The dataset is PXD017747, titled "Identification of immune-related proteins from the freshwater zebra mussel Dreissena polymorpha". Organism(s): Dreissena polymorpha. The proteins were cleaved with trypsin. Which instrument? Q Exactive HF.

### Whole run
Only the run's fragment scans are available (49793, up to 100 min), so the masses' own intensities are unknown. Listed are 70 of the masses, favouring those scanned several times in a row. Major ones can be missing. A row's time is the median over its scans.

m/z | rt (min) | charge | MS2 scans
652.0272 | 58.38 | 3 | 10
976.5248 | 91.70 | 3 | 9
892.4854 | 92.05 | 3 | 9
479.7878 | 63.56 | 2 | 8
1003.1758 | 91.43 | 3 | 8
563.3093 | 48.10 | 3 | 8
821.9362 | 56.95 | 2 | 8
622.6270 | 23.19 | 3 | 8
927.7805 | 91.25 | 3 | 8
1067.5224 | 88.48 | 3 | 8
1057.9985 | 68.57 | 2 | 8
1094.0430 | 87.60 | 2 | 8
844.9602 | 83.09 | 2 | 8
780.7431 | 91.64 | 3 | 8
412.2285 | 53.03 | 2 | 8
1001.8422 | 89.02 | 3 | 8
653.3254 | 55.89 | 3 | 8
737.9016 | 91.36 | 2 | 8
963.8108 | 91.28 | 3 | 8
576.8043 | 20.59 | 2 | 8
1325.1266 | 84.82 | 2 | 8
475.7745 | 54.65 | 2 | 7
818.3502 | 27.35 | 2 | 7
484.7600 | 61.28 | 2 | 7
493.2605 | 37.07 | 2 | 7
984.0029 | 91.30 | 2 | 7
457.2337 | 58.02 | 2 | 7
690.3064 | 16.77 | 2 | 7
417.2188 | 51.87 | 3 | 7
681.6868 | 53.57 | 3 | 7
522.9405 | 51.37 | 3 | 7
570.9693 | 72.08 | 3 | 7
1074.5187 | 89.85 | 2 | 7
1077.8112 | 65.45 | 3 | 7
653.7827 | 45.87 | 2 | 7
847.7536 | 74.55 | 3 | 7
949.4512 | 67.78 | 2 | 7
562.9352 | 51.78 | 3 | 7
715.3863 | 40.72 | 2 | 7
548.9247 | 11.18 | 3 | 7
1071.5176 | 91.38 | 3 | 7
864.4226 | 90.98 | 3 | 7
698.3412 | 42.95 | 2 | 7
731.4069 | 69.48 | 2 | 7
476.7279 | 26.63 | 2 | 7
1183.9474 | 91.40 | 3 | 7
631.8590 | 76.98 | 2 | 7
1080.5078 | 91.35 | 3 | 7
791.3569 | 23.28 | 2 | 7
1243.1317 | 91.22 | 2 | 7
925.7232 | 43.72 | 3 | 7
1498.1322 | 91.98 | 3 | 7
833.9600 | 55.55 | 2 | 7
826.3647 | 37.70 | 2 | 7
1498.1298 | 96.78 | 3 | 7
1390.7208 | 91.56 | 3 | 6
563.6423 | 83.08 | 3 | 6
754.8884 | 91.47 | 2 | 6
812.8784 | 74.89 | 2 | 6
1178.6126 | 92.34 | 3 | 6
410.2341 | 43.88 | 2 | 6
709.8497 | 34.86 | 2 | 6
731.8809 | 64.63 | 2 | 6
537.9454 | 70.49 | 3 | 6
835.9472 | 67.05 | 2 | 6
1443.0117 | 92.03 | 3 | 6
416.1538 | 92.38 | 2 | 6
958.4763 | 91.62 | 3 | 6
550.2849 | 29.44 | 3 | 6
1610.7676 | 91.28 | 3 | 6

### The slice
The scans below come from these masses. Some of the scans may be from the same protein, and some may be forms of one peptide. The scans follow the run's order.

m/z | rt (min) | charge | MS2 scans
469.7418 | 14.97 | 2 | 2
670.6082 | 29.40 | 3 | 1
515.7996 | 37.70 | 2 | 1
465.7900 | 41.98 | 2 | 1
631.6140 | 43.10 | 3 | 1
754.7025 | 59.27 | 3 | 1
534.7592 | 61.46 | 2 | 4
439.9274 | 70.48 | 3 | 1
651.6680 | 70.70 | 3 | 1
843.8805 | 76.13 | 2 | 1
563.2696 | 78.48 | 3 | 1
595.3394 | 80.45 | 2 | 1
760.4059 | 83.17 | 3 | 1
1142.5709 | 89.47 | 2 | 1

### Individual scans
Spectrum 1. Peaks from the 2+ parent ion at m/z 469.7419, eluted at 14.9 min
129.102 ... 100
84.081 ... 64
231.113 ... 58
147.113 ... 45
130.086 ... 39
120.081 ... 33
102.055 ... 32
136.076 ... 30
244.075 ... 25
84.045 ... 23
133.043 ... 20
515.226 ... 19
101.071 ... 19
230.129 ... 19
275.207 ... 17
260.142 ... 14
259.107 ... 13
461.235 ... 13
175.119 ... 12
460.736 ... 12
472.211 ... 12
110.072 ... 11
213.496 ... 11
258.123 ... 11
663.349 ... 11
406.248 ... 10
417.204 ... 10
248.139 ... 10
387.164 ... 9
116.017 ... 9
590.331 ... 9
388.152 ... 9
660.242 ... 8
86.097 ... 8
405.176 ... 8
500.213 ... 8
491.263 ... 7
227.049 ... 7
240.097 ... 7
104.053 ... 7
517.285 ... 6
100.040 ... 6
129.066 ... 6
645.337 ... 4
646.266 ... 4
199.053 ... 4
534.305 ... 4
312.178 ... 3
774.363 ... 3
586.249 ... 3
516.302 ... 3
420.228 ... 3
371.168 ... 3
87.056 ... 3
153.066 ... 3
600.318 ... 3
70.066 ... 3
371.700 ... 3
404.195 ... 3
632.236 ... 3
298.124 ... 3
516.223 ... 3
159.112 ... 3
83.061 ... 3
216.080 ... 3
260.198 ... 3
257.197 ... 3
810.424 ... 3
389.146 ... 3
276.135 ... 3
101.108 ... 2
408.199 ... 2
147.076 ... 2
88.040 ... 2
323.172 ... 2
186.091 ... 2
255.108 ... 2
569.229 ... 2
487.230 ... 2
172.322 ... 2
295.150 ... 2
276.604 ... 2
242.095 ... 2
Explained peaks:
147.113 → y1
275.207 → y2
406.248 → y3
534.305 → y4
663.349 → y5
810.424 → y6
276.135 → b2
405.176 → b3
129.102 → y1-H2O
130.086 → y1-NH3
257.197 → y2-H2O
517.285 → y4-NH3
645.337 → y5-H2O
323.172 → y5-H2O++
258.123 → b2-H2O
259.107 → b2-NH3
387.164 → b3-H2O
388.152 → b3-NH3
515.226 → b4-H2O
646.266 → b5-H2O
774.363 → b6-H2O
101.071 → a1
248.139 → a2
460.736 → precursor-H2O++
461.235 → precursor-NH3++
389.146 → int(EQM)
84.045 → imm. E-H2O
84.081 → imm. K-NH3
101.108 → imm. K
102.055 → imm. E
104.053 → imm. M
120.081 → imm. F
Possible identities:
1. QFEQMKK - 99%
Source protein: VWFA domain-containing protein (DPMN_154695, A0A9D4J5Z2)

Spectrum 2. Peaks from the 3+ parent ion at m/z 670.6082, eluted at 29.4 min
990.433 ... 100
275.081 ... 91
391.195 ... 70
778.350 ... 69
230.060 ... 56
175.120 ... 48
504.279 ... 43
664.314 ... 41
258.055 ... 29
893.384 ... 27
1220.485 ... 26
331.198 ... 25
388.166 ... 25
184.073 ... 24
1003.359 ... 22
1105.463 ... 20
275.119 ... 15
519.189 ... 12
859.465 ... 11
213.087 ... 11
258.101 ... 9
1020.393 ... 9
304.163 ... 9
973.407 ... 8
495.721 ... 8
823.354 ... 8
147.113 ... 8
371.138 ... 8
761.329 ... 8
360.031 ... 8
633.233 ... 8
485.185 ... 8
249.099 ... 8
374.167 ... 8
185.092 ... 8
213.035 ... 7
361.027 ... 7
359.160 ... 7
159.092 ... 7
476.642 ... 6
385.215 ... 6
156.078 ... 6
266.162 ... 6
Explained peaks:
175.120 → y1
304.163 → y2
391.195 → y3
504.279 → y4
664.314 → y5
778.350 → y6
893.384 → y7
990.433 → y8
495.721 → y8++
1105.463 → y9
1220.485 → y10
275.081 → b2
388.166 → b3
1020.393 → b8
374.167 → y3-NH3
761.329 → y6-NH3
973.407 → y8-NH3
258.055 → b2-NH3
371.138 → b3-NH3
485.185 → b4-NH3
1003.359 → b8-NH3
185.092 → int(DP-CO)
213.087 → int(DP)
359.160 → int(KDD)
519.189 → int(C[+57.0215]KDD)
Possible identities:
1. C[+57.0215]NLNC[+57.0215]KDDPDNC[+57.0215]ISER - 99%
Source protein: Alpha-galactosidase (DPMN_107322, A0A9D4K6V2)

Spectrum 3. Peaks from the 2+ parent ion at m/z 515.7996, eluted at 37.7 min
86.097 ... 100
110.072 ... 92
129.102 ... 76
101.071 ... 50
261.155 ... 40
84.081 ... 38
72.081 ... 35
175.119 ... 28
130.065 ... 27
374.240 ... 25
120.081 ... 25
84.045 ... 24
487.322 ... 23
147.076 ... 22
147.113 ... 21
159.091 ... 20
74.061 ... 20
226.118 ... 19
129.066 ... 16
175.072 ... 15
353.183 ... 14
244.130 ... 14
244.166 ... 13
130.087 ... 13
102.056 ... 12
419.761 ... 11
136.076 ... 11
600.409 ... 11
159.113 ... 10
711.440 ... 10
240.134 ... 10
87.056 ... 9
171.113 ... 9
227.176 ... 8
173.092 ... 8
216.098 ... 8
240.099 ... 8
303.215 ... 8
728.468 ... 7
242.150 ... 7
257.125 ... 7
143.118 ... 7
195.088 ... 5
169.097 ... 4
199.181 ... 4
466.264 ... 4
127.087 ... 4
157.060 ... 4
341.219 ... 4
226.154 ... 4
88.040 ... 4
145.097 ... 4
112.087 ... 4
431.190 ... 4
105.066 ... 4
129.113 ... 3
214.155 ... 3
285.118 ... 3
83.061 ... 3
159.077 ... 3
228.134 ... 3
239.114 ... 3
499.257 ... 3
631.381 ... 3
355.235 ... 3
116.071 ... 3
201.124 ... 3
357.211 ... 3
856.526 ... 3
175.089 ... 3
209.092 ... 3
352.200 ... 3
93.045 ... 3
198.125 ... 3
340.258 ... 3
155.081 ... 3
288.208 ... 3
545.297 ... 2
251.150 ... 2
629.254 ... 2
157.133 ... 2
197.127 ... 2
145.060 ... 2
Explained peaks:
147.113 → y1
261.155 → y2
374.240 → y3
487.322 → y4
244.166 → y4++
600.409 → y5
728.468 → y6
856.526 → y7
175.072 → b2
431.190 → b4
129.102 → y1-H2O
130.087 → y1-NH3
244.130 → y2-NH3
357.211 → y3-NH3
711.440 → y6-NH3
157.060 → b2-H2O
285.118 → b3-H2O
147.076 → a2
340.258 → int(LLL)
341.219 → int(LLN)
355.235 → int(QLL)
84.045 → imm. Q-NH3
84.081 → imm. K-NH3
86.097 → imm. L/I
87.056 → imm. N
101.071 → imm. Q
Possible identities:
1. SSQQLLLNK - 99%
Source protein: Alpha-galactosidase (DPMN_107322, A0A9D4K6V2)

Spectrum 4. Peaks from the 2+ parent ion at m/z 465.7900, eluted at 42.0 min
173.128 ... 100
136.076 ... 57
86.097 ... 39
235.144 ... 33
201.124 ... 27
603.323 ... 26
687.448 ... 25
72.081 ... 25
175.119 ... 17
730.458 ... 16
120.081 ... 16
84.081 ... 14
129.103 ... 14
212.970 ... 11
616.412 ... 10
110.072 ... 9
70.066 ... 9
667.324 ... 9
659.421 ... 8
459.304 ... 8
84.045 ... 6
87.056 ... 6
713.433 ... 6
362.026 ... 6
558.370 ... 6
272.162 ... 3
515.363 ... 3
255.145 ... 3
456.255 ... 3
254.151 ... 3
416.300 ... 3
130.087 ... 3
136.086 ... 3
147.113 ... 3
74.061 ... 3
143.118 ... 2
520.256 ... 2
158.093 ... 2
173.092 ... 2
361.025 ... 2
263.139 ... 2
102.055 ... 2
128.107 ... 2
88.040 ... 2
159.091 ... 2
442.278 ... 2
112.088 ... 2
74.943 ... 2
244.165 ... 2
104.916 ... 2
Explained peaks:
175.119 → y1
416.300 → y3
659.421 → y5
730.458 → y6
201.124 → b2
272.162 → b3
158.093 → y1-NH3
713.433 → y6-NH3
254.151 → b3-H2O
74.061 → a1
173.128 → a2
244.165 → a3
72.081 → imm. V
84.081 → imm. K-NH3
86.097 → imm. L/I
88.040 → imm. D
112.088 → imm. R-NH3
Possible identities:
1. TVADKKLR - 40%
2. other - 60%
Source protein: G-protein coupled receptors family 1 profile domain-containing protein (DPMN_128590, A0A9D4H394), if the peptide is right

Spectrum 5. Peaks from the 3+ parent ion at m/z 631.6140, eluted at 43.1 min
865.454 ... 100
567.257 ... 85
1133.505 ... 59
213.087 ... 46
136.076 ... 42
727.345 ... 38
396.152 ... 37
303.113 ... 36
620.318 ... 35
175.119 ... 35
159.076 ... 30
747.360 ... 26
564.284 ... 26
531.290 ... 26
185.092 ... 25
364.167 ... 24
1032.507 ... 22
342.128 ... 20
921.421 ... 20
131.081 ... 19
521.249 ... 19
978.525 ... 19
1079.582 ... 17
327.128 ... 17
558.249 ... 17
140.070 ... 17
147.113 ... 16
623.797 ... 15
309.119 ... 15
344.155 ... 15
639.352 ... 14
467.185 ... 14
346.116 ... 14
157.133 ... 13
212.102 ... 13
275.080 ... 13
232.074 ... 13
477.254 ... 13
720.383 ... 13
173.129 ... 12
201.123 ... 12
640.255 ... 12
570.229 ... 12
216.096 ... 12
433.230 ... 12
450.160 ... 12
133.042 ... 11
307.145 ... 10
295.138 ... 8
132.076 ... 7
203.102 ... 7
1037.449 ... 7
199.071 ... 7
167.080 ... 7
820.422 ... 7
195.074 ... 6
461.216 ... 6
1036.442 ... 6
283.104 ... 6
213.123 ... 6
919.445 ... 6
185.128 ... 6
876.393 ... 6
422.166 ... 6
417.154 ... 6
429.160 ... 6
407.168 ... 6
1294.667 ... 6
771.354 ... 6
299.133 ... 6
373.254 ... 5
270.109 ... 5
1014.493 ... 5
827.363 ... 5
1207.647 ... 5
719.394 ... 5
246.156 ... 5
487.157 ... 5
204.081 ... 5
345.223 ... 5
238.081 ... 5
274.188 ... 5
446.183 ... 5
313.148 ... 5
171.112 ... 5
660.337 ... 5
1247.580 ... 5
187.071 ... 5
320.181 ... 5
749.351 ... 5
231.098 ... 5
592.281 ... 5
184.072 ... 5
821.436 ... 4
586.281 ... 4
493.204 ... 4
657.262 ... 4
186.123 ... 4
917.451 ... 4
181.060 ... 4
Explained peaks:
147.113 → y1
307.145 → y2
364.167 → y3
477.254 → y4
564.284 → y5
727.345 → y6
921.421 → y8
461.216 → y8++
1036.442 → y9
1133.505 → y10
567.257 → y10++
623.797 → y11++
231.098 → b2
558.249 → y10-H2O++
213.087 → b2-H2O
327.128 → b3-H2O
487.157 → b4-H2O
203.102 → a2
270.109 → int(PDG)
303.113 → int(C[+57.0215]AA)
346.116 → int(NC[+57.0215]A)
407.168 → int(PDGH)
417.154 → int(NC[+57.0215]AA)
570.229 → int(PDGHY)
657.262 → int(PDGHYS)
133.042 → imm. C(cam)
136.076 → imm. Y
1037.449 → y9 isotope
Possible identities:
1. ETNC[+57.0215]AALPDGHYSIGC[+57.0215]K - 99%
Source protein: Chitin-binding type-2 domain-containing protein (DPMN_010176, A0A9D4MZG1)

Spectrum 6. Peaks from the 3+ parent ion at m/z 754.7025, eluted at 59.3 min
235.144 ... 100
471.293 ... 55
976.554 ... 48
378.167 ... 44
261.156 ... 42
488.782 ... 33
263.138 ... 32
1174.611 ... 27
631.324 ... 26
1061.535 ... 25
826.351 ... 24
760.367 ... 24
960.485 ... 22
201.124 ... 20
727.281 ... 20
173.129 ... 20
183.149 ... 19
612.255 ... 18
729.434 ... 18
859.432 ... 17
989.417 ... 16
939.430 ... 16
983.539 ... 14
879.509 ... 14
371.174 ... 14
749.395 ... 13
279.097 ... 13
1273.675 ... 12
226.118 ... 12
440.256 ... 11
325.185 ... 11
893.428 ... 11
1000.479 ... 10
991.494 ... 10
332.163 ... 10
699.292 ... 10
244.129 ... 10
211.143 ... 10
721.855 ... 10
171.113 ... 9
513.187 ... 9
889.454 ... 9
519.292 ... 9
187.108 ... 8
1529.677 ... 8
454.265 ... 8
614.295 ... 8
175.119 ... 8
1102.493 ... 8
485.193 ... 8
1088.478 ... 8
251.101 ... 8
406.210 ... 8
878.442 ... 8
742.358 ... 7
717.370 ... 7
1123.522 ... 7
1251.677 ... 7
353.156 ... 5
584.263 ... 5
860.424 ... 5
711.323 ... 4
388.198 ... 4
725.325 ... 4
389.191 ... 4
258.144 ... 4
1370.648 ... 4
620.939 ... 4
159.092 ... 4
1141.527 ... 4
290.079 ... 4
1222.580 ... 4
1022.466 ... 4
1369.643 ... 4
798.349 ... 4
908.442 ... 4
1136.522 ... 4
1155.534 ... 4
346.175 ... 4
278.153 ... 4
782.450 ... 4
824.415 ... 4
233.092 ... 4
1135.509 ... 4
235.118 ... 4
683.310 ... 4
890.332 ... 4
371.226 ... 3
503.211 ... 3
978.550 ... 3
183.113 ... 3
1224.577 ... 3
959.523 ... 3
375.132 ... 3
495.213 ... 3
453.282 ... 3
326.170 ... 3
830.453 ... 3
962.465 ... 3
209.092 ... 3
Explained peaks:
261.156 → y2
471.293 → y4
631.324 → y5
760.367 → y6
859.432 → y7
960.485 → y8
1061.535 → y9
1174.611 → y10
1273.675 → y11
893.428 → y15++
1000.479 → y17++
263.138 → b2
378.167 → b3
989.417 → b8
495.213 → b8++
1088.478 → b9
244.129 → y2-NH3
453.282 → y4-H2O
454.265 → y4-NH3
614.295 → y5-NH3
742.358 → y6-H2O
991.494 → y17-H2O++
235.144 → a2
173.129 → int(TV-CO)
183.113 → int(TV-H2O)
183.149 → int(PI-CO)
201.124 → int(TV)
211.143 → int(PI)
251.101 → int(YD-CO)
279.097 → int(YD)
290.079 → int(EC[+57.0215])
325.185 → int(PIN)
353.156 → int(TNH)
371.174 → int(C[+57.0215]PI)
375.132 → int(DVC[+57.0215])
513.187 → int(C[+57.0215]TNH)
Possible identities:
1. VYDVC[+57.0215]TNHVLTTVEC[+57.0215]PINK - 99%
Source protein: Chitin-binding type-2 domain-containing protein (DPMN_010176, A0A9D4MZG1)
Probable second peptide in the scan: LGSDC[+57.0215]SC[+57.0215]PILQMK, 2+, precursor 754.85. Ions: b2 171.113, b3 258.144, y2 278.153, y3 406.210, y6 729.434, y9 1136.522

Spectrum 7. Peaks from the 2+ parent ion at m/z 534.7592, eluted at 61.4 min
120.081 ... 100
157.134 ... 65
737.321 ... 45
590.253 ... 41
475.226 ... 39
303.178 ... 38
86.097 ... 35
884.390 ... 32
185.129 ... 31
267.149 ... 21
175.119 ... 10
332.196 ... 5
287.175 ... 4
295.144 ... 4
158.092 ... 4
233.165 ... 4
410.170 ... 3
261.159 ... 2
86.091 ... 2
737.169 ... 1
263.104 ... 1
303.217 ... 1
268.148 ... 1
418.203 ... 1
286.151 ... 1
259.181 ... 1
Explained peaks:
175.119 → y1
303.178 → y3
418.203 → y4
475.226 → y5
590.253 → y6
737.321 → y7
884.390 → y8
185.129 → b2
332.196 → b3
158.092 → y1-NH3
286.151 → y3-NH3
157.134 → a2
233.165 → int(LF-CO)
261.159 → int(LF)
263.104 → int(FD)
267.149 → int(FF-CO)
295.144 → int(FF)
410.170 → int(FFD)
86.097 → imm. L/I
120.081 → imm. F
Possible identities:
1. ALFFDGDGAR - 75%
2. other - 25%

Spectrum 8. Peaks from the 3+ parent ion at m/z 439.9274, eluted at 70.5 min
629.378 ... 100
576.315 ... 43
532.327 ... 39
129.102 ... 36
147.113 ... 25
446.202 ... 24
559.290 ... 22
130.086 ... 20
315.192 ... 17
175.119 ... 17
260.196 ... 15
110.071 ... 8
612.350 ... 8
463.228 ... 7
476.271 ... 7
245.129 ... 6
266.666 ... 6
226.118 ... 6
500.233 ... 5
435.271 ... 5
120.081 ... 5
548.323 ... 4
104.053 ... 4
Explained peaks:
175.119 → y1
435.271 → y3
532.327 → y4
266.666 → y4++
629.378 → y5
315.192 → y5++
463.228 → b4
576.315 → b5
612.350 → y5-NH3
446.202 → b4-NH3
559.290 → b5-NH3
548.323 → a5
245.129 → int(PF)
120.081 → imm. F
Possible identities:
1. KGYNLLPPFIR - 99%
Source protein: Nicotinamide phosphoribosyltransferase (DPMN_130006, A0A9D4H6T9)

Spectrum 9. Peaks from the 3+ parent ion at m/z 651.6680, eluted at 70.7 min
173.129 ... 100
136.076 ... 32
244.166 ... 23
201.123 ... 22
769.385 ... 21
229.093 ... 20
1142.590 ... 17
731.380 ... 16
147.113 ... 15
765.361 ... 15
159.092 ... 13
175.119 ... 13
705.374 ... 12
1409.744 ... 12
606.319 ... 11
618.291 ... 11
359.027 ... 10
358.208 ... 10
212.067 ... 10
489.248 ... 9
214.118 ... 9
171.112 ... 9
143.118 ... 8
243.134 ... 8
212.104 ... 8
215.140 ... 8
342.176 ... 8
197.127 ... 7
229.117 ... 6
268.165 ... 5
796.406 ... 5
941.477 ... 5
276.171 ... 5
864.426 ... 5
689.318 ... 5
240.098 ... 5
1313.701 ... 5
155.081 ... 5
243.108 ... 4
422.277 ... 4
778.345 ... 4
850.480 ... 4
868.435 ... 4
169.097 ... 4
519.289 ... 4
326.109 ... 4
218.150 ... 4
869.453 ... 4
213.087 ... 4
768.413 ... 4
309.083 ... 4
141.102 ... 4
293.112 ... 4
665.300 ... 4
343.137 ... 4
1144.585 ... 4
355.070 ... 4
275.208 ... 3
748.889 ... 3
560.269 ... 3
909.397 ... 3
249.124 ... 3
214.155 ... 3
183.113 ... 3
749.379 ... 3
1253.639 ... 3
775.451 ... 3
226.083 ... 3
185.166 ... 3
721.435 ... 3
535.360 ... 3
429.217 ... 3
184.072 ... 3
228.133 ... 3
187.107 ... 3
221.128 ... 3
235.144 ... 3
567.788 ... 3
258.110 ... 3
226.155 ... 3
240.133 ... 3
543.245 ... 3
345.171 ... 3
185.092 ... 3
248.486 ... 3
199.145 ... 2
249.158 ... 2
Explained peaks:
147.113 → y1
275.208 → y2
422.277 → y3
535.360 → y4
721.435 → y5
850.480 → y6
1142.590 → y8
1409.744 → y11
705.374 → y11++
201.123 → b2
429.217 → b4
543.245 → b5
183.113 → b2-H2O
173.129 → a2
268.165 → int(PGL)
343.137 → int(NNN)
560.269 → int(PGLYE)
689.318 → int(PGLYEE)
136.076 → imm. Y
159.092 → imm. W
Possible identities:
1. TVNNNPGLYEEWLFKK with an M+1 precursor - 95%
Source protein: Uncharacterized protein (DPMN_005099, A0A9D4RTK6)

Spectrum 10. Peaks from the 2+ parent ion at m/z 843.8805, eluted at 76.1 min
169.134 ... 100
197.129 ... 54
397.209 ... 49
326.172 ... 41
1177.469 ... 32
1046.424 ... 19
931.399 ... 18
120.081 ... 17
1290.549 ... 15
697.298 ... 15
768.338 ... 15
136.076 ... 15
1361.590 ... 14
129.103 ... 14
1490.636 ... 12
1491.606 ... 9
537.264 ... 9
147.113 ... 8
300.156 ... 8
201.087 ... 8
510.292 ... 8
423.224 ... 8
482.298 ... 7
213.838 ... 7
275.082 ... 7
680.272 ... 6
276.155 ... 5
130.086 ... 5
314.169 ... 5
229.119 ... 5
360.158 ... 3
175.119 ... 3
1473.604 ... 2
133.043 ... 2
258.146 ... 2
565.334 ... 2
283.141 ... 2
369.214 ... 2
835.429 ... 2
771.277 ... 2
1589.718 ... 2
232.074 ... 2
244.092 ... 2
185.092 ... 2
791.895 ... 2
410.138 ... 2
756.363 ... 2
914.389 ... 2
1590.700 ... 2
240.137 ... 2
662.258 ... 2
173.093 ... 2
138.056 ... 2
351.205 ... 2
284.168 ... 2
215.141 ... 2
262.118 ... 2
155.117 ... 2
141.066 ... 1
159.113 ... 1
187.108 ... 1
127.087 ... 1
Explained peaks:
147.113 → y1
276.155 → y2
423.224 → y3
537.264 → y4
697.298 → y5
768.338 → y6
931.399 → y7
1046.424 → y8
1177.469 → y9
1290.549 → y10
1361.590 → y11
1490.636 → y12
197.129 → b2
326.172 → b3
397.209 → b4
510.292 → b5
756.363 → b7
129.103 → y1-H2O
130.086 → y1-NH3
258.146 → y2-H2O
680.272 → y5-NH3
1473.604 → y12-NH3
169.134 → a2
369.214 → a4
482.298 → a5
173.093 → int(EA-CO)
201.087 → int(EA)
229.119 → int(VE)
232.074 → int(AC[+57.0215])
262.118 → int(NF)
275.082 → int(C[+57.0215]N)
300.156 → int(VEA)
314.169 → int(EAL)
360.158 → int(LMD)
410.138 → int(MDY)
120.081 → imm. F
133.043 → imm. C(cam)
136.076 → imm. Y
Possible identities:
1. PVEALMDYAC[+57.0215]NFEK - 99%
Source protein: Netrin module non-TIMP type domain-containing protein (DPMN_128573, A0A9D4H470)

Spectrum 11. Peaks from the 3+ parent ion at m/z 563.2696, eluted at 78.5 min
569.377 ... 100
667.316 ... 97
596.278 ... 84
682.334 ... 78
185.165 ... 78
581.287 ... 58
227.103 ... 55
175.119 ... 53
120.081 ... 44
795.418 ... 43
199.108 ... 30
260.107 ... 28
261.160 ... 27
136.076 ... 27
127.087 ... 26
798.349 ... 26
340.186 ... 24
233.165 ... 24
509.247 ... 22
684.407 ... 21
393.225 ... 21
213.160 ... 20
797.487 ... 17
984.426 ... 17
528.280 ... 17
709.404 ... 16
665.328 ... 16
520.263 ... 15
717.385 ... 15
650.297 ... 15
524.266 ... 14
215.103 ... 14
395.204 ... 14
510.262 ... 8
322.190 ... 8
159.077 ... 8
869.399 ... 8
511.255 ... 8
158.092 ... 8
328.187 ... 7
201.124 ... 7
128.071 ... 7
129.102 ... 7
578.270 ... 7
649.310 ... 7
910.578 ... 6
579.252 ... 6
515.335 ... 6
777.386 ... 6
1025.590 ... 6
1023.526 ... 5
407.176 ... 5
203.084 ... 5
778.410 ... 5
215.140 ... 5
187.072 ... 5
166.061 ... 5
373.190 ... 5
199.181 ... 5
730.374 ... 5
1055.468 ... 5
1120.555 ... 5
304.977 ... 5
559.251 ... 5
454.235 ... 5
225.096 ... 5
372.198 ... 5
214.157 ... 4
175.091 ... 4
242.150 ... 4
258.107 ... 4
Explained peaks:
175.119 → y1
395.204 → y3
509.247 → y4
596.278 → y5
667.316 → y6
798.349 → y7
869.399 → y8
984.426 → y9
1055.468 → y10
261.160 → b2
520.263 → b4
158.092 → y1-NH3
578.270 → y5-H2O
579.252 → y5-NH3
649.310 → y6-H2O
650.297 → y6-NH3
233.165 → a2
258.107 → int(ADA)
373.190 → int(MQI)
407.176 → int(FMQ)
120.081 → imm. F
136.076 → imm. Y
Possible identities:
1. LFMQIADAMASNGYR - 99%
Source protein: Alpha-galactosidase (DPMN_107322, A0A9D4K6V2)

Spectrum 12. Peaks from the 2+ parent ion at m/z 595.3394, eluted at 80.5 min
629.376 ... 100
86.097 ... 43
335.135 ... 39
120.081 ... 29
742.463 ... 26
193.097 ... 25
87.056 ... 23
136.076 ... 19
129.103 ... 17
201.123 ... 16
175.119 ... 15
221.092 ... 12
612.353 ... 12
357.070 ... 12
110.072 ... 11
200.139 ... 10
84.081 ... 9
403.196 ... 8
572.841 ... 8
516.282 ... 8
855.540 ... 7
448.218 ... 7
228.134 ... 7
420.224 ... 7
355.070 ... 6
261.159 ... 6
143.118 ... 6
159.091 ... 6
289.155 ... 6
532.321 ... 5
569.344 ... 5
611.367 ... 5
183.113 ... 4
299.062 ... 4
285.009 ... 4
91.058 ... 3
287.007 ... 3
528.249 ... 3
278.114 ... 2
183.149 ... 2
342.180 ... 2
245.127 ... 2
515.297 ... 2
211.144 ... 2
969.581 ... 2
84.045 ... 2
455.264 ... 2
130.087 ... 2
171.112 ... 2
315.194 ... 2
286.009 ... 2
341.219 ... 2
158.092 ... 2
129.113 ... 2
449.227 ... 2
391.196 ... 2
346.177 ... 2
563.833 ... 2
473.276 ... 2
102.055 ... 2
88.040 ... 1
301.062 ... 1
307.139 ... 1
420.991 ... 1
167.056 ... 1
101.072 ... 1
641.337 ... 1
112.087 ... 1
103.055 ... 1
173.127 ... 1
Compared with scan 8, this peptide measures about 128.10 Da lighter. Shared peaks include that scan's y1, y4, y5 and y5++. Moved by the same mass: scan 8's b4 to 335.135 (b3 here), b5 to 448.218 (b4 here).
Explained peaks:
175.119 → y1
532.321 → y4
629.376 → y5
315.194 → y5++
742.463 → y6
855.540 → y7
969.581 → y8
221.092 → b2
335.135 → b3
448.218 → b4
158.092 → y1-NH3
515.297 → y4-NH3
612.353 → y5-NH3
641.337 → b6-NH3
193.097 → a2
307.139 → a3
420.224 → a4
183.149 → int(LP-CO)
200.139 → int(NL-CO)
211.144 → int(LP)
228.134 → int(NL)
245.127 → int(PF)
261.159 → int(FI)
278.114 → int(YN)
341.219 → int(NLL)
342.180 → int(PPF)
391.196 → int(YNL)
455.264 → int(LPPF)
86.097 → imm. L/I
87.056 → imm. N
112.087 → imm. R-NH3
120.081 → imm. F
129.113 → imm. R
136.076 → imm. Y
Possible identities:
1. GYNLLPPFIR - 99%
Source protein: Nicotinamide phosphoribosyltransferase (DPMN_130006, A0A9D4H6T9)

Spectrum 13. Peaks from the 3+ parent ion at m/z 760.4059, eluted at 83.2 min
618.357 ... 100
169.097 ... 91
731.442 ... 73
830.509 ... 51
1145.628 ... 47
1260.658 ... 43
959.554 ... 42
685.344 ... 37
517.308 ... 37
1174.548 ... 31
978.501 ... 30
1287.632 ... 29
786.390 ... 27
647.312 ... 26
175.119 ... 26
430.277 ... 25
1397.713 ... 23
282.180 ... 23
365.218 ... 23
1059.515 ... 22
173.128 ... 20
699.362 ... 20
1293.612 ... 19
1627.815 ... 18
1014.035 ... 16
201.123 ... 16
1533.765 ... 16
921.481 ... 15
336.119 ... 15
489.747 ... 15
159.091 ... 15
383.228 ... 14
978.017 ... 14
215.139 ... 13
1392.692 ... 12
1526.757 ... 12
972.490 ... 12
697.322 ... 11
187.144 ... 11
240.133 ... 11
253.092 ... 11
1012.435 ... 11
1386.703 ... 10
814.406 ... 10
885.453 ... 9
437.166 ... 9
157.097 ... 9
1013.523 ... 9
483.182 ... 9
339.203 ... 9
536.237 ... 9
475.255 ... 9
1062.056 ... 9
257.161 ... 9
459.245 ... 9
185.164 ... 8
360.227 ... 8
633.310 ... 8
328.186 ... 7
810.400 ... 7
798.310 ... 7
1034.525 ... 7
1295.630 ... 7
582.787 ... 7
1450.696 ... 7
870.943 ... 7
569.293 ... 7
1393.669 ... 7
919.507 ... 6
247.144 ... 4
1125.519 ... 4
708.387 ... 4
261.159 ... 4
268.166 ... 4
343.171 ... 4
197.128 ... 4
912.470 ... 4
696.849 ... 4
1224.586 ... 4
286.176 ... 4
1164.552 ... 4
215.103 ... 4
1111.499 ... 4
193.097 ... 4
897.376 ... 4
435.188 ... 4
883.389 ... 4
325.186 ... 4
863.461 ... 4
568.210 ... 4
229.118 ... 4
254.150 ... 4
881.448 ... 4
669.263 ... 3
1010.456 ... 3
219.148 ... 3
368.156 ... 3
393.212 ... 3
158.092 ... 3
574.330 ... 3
Explained peaks:
175.119 → y1
430.277 → y4
517.308 → y5
618.357 → y6
731.442 → y7
830.509 → y8
959.554 → y9
1145.628 → y10
1260.658 → y11
1397.713 → y12
699.362 → y12++
1526.757 → y13
1627.815 → y14
814.406 → y14++
870.943 → y15++
921.481 → y16++
978.017 → y17++
1013.523 → y18++
1062.056 → y19++
157.097 → b2
254.150 → b3
325.186 → b4
158.092 → y1-NH3
257.161 → y2-NH3
912.470 → y16-H2O++
169.097 → int(PA)
187.144 → int(LT-CO)
197.128 → int(VP)
201.123 → int(EV-CO)
215.139 → int(LT)
229.118 → int(EV)
253.092 → int(HD)
268.166 → int(VPA)
282.180 → int(PAL)
286.176 → int(ALT)
368.156 → int(TEH)
383.228 → int(PALT)
483.182 → int(TEHD)
568.210 → int(EHDW)
159.091 → imm. W
Possible identities:
1. GVPALTITEHDWEVITSGVVR - 75%
2. other - 25%

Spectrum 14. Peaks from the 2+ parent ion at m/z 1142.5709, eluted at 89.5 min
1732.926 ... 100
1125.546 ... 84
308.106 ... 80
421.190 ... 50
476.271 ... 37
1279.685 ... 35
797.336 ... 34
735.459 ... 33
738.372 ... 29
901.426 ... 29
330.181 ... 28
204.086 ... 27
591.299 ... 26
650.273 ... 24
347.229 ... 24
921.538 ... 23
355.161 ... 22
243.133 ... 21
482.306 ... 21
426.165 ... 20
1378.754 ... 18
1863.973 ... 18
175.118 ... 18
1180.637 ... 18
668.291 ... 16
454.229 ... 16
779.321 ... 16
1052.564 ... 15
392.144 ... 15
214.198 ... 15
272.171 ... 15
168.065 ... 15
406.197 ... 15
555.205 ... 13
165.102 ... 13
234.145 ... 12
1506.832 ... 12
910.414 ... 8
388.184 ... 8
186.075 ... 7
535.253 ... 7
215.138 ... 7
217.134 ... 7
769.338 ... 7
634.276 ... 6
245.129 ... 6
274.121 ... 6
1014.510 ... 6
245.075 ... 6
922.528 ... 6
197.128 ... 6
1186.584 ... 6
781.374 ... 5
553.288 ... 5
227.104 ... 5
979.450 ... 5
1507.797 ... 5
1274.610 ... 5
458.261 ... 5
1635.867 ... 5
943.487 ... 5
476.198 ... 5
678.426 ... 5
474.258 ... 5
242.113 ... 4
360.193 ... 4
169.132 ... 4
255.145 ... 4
Explained peaks:
175.118 → y1
272.171 → y2
482.306 → y4
678.426 → y6
735.459 → y7
921.538 → y8
1052.564 → y9
1180.637 → y10
1279.685 → y11
1378.754 → y12
1506.832 → y13
1635.867 → y14
1732.926 → y15
1863.973 → y16
308.106 → b2
421.190 → b3
255.145 → y2-NH3
355.161 → int(PEQ)
454.229 → int(PEQV)
Possible identities:
1. FC[+57.0215]IMPEQVVQMWGPVPLPR - 99%
Source protein: Uncharacterized protein (DPMN_005099, A0A9D4RTK6)

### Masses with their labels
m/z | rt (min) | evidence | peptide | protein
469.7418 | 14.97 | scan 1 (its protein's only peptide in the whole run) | QFEQMKK | VWFA domain-containing protein (A0A9D4J5Z2) (rests on one peptide)
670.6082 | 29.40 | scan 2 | C[+57.0215]NLNC[+57.0215]KDDPDNC[+57.0215]ISER | Alpha-galactosidase (A0A9D4K6V2)
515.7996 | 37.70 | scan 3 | SSQQLLLNK | Alpha-galactosidase (A0A9D4K6V2)
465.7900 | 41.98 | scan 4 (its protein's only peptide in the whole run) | TVADKKLR (only a guess) | G-protein coupled receptors family 1 profile domain-containing protein (A0A9D4H394), if the peptide is right (rests on one peptide)
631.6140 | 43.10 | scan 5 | ETNC[+57.0215]AALPDGHYSIGC[+57.0215]K | Chitin-binding type-2 domain-containing protein (A0A9D4MZG1)
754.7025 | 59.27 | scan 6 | VYDVC[+57.0215]TNHVLTTVEC[+57.0215]PINK | Chitin-binding type-2 domain-containing protein (A0A9D4MZG1)
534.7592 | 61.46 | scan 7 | ALFFDGDGAR (uncertain) | -
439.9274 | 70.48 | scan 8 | KGYNLLPPFIR | Nicotinamide phosphoribosyltransferase (A0A9D4H6T9)
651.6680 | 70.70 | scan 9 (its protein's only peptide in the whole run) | TVNNNPGLYEEWLFKK with an M+1 precursor | Uncharacterized protein (A0A9D4RTK6) (rests on one peptide)
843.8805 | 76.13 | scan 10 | PVEALMDYAC[+57.0215]NFEK | Netrin module non-TIMP type domain-containing protein (A0A9D4H470)
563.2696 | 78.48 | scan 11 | LFMQIADAMASNGYR | Alpha-galactosidase (A0A9D4K6V2)
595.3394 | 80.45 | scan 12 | GYNLLPPFIR | Nicotinamide phosphoribosyltransferase (A0A9D4H6T9)
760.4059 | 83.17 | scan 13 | GVPALTITEHDWEVITSGVVR (uncertain) | -
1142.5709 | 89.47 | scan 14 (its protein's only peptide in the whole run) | FC[+57.0215]IMPEQVVQMWGPVPLPR | Uncharacterized protein (A0A9D4RTK6) (rests on one peptide)

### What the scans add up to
- Scans 2, 3 and 11: 3 peptides of Alpha-galactosidase (DPMN_107322, A0A9D4K6V2). These scans cover residues 49-79 and 305-313 of its 419 residues.
- Scans 5 and 6: 2 peptides of Chitin-binding type-2 domain-containing protein (DPMN_010176, A0A9D4MZG1). These scans cover residues 19-54 of its 139 residues.
- Scans 8 and 12: 2 peptides of Nicotinamide phosphoribosyltransferase (DPMN_130006, A0A9D4H6T9). These scans cover residues 335-345 of its 484 residues.
- Scans 9 and 14: 2 peptides of Uncharacterized protein (DPMN_005099, A0A9D4RTK6). These scans cover residues 474-489 and 988-1006 of its 1021 residues.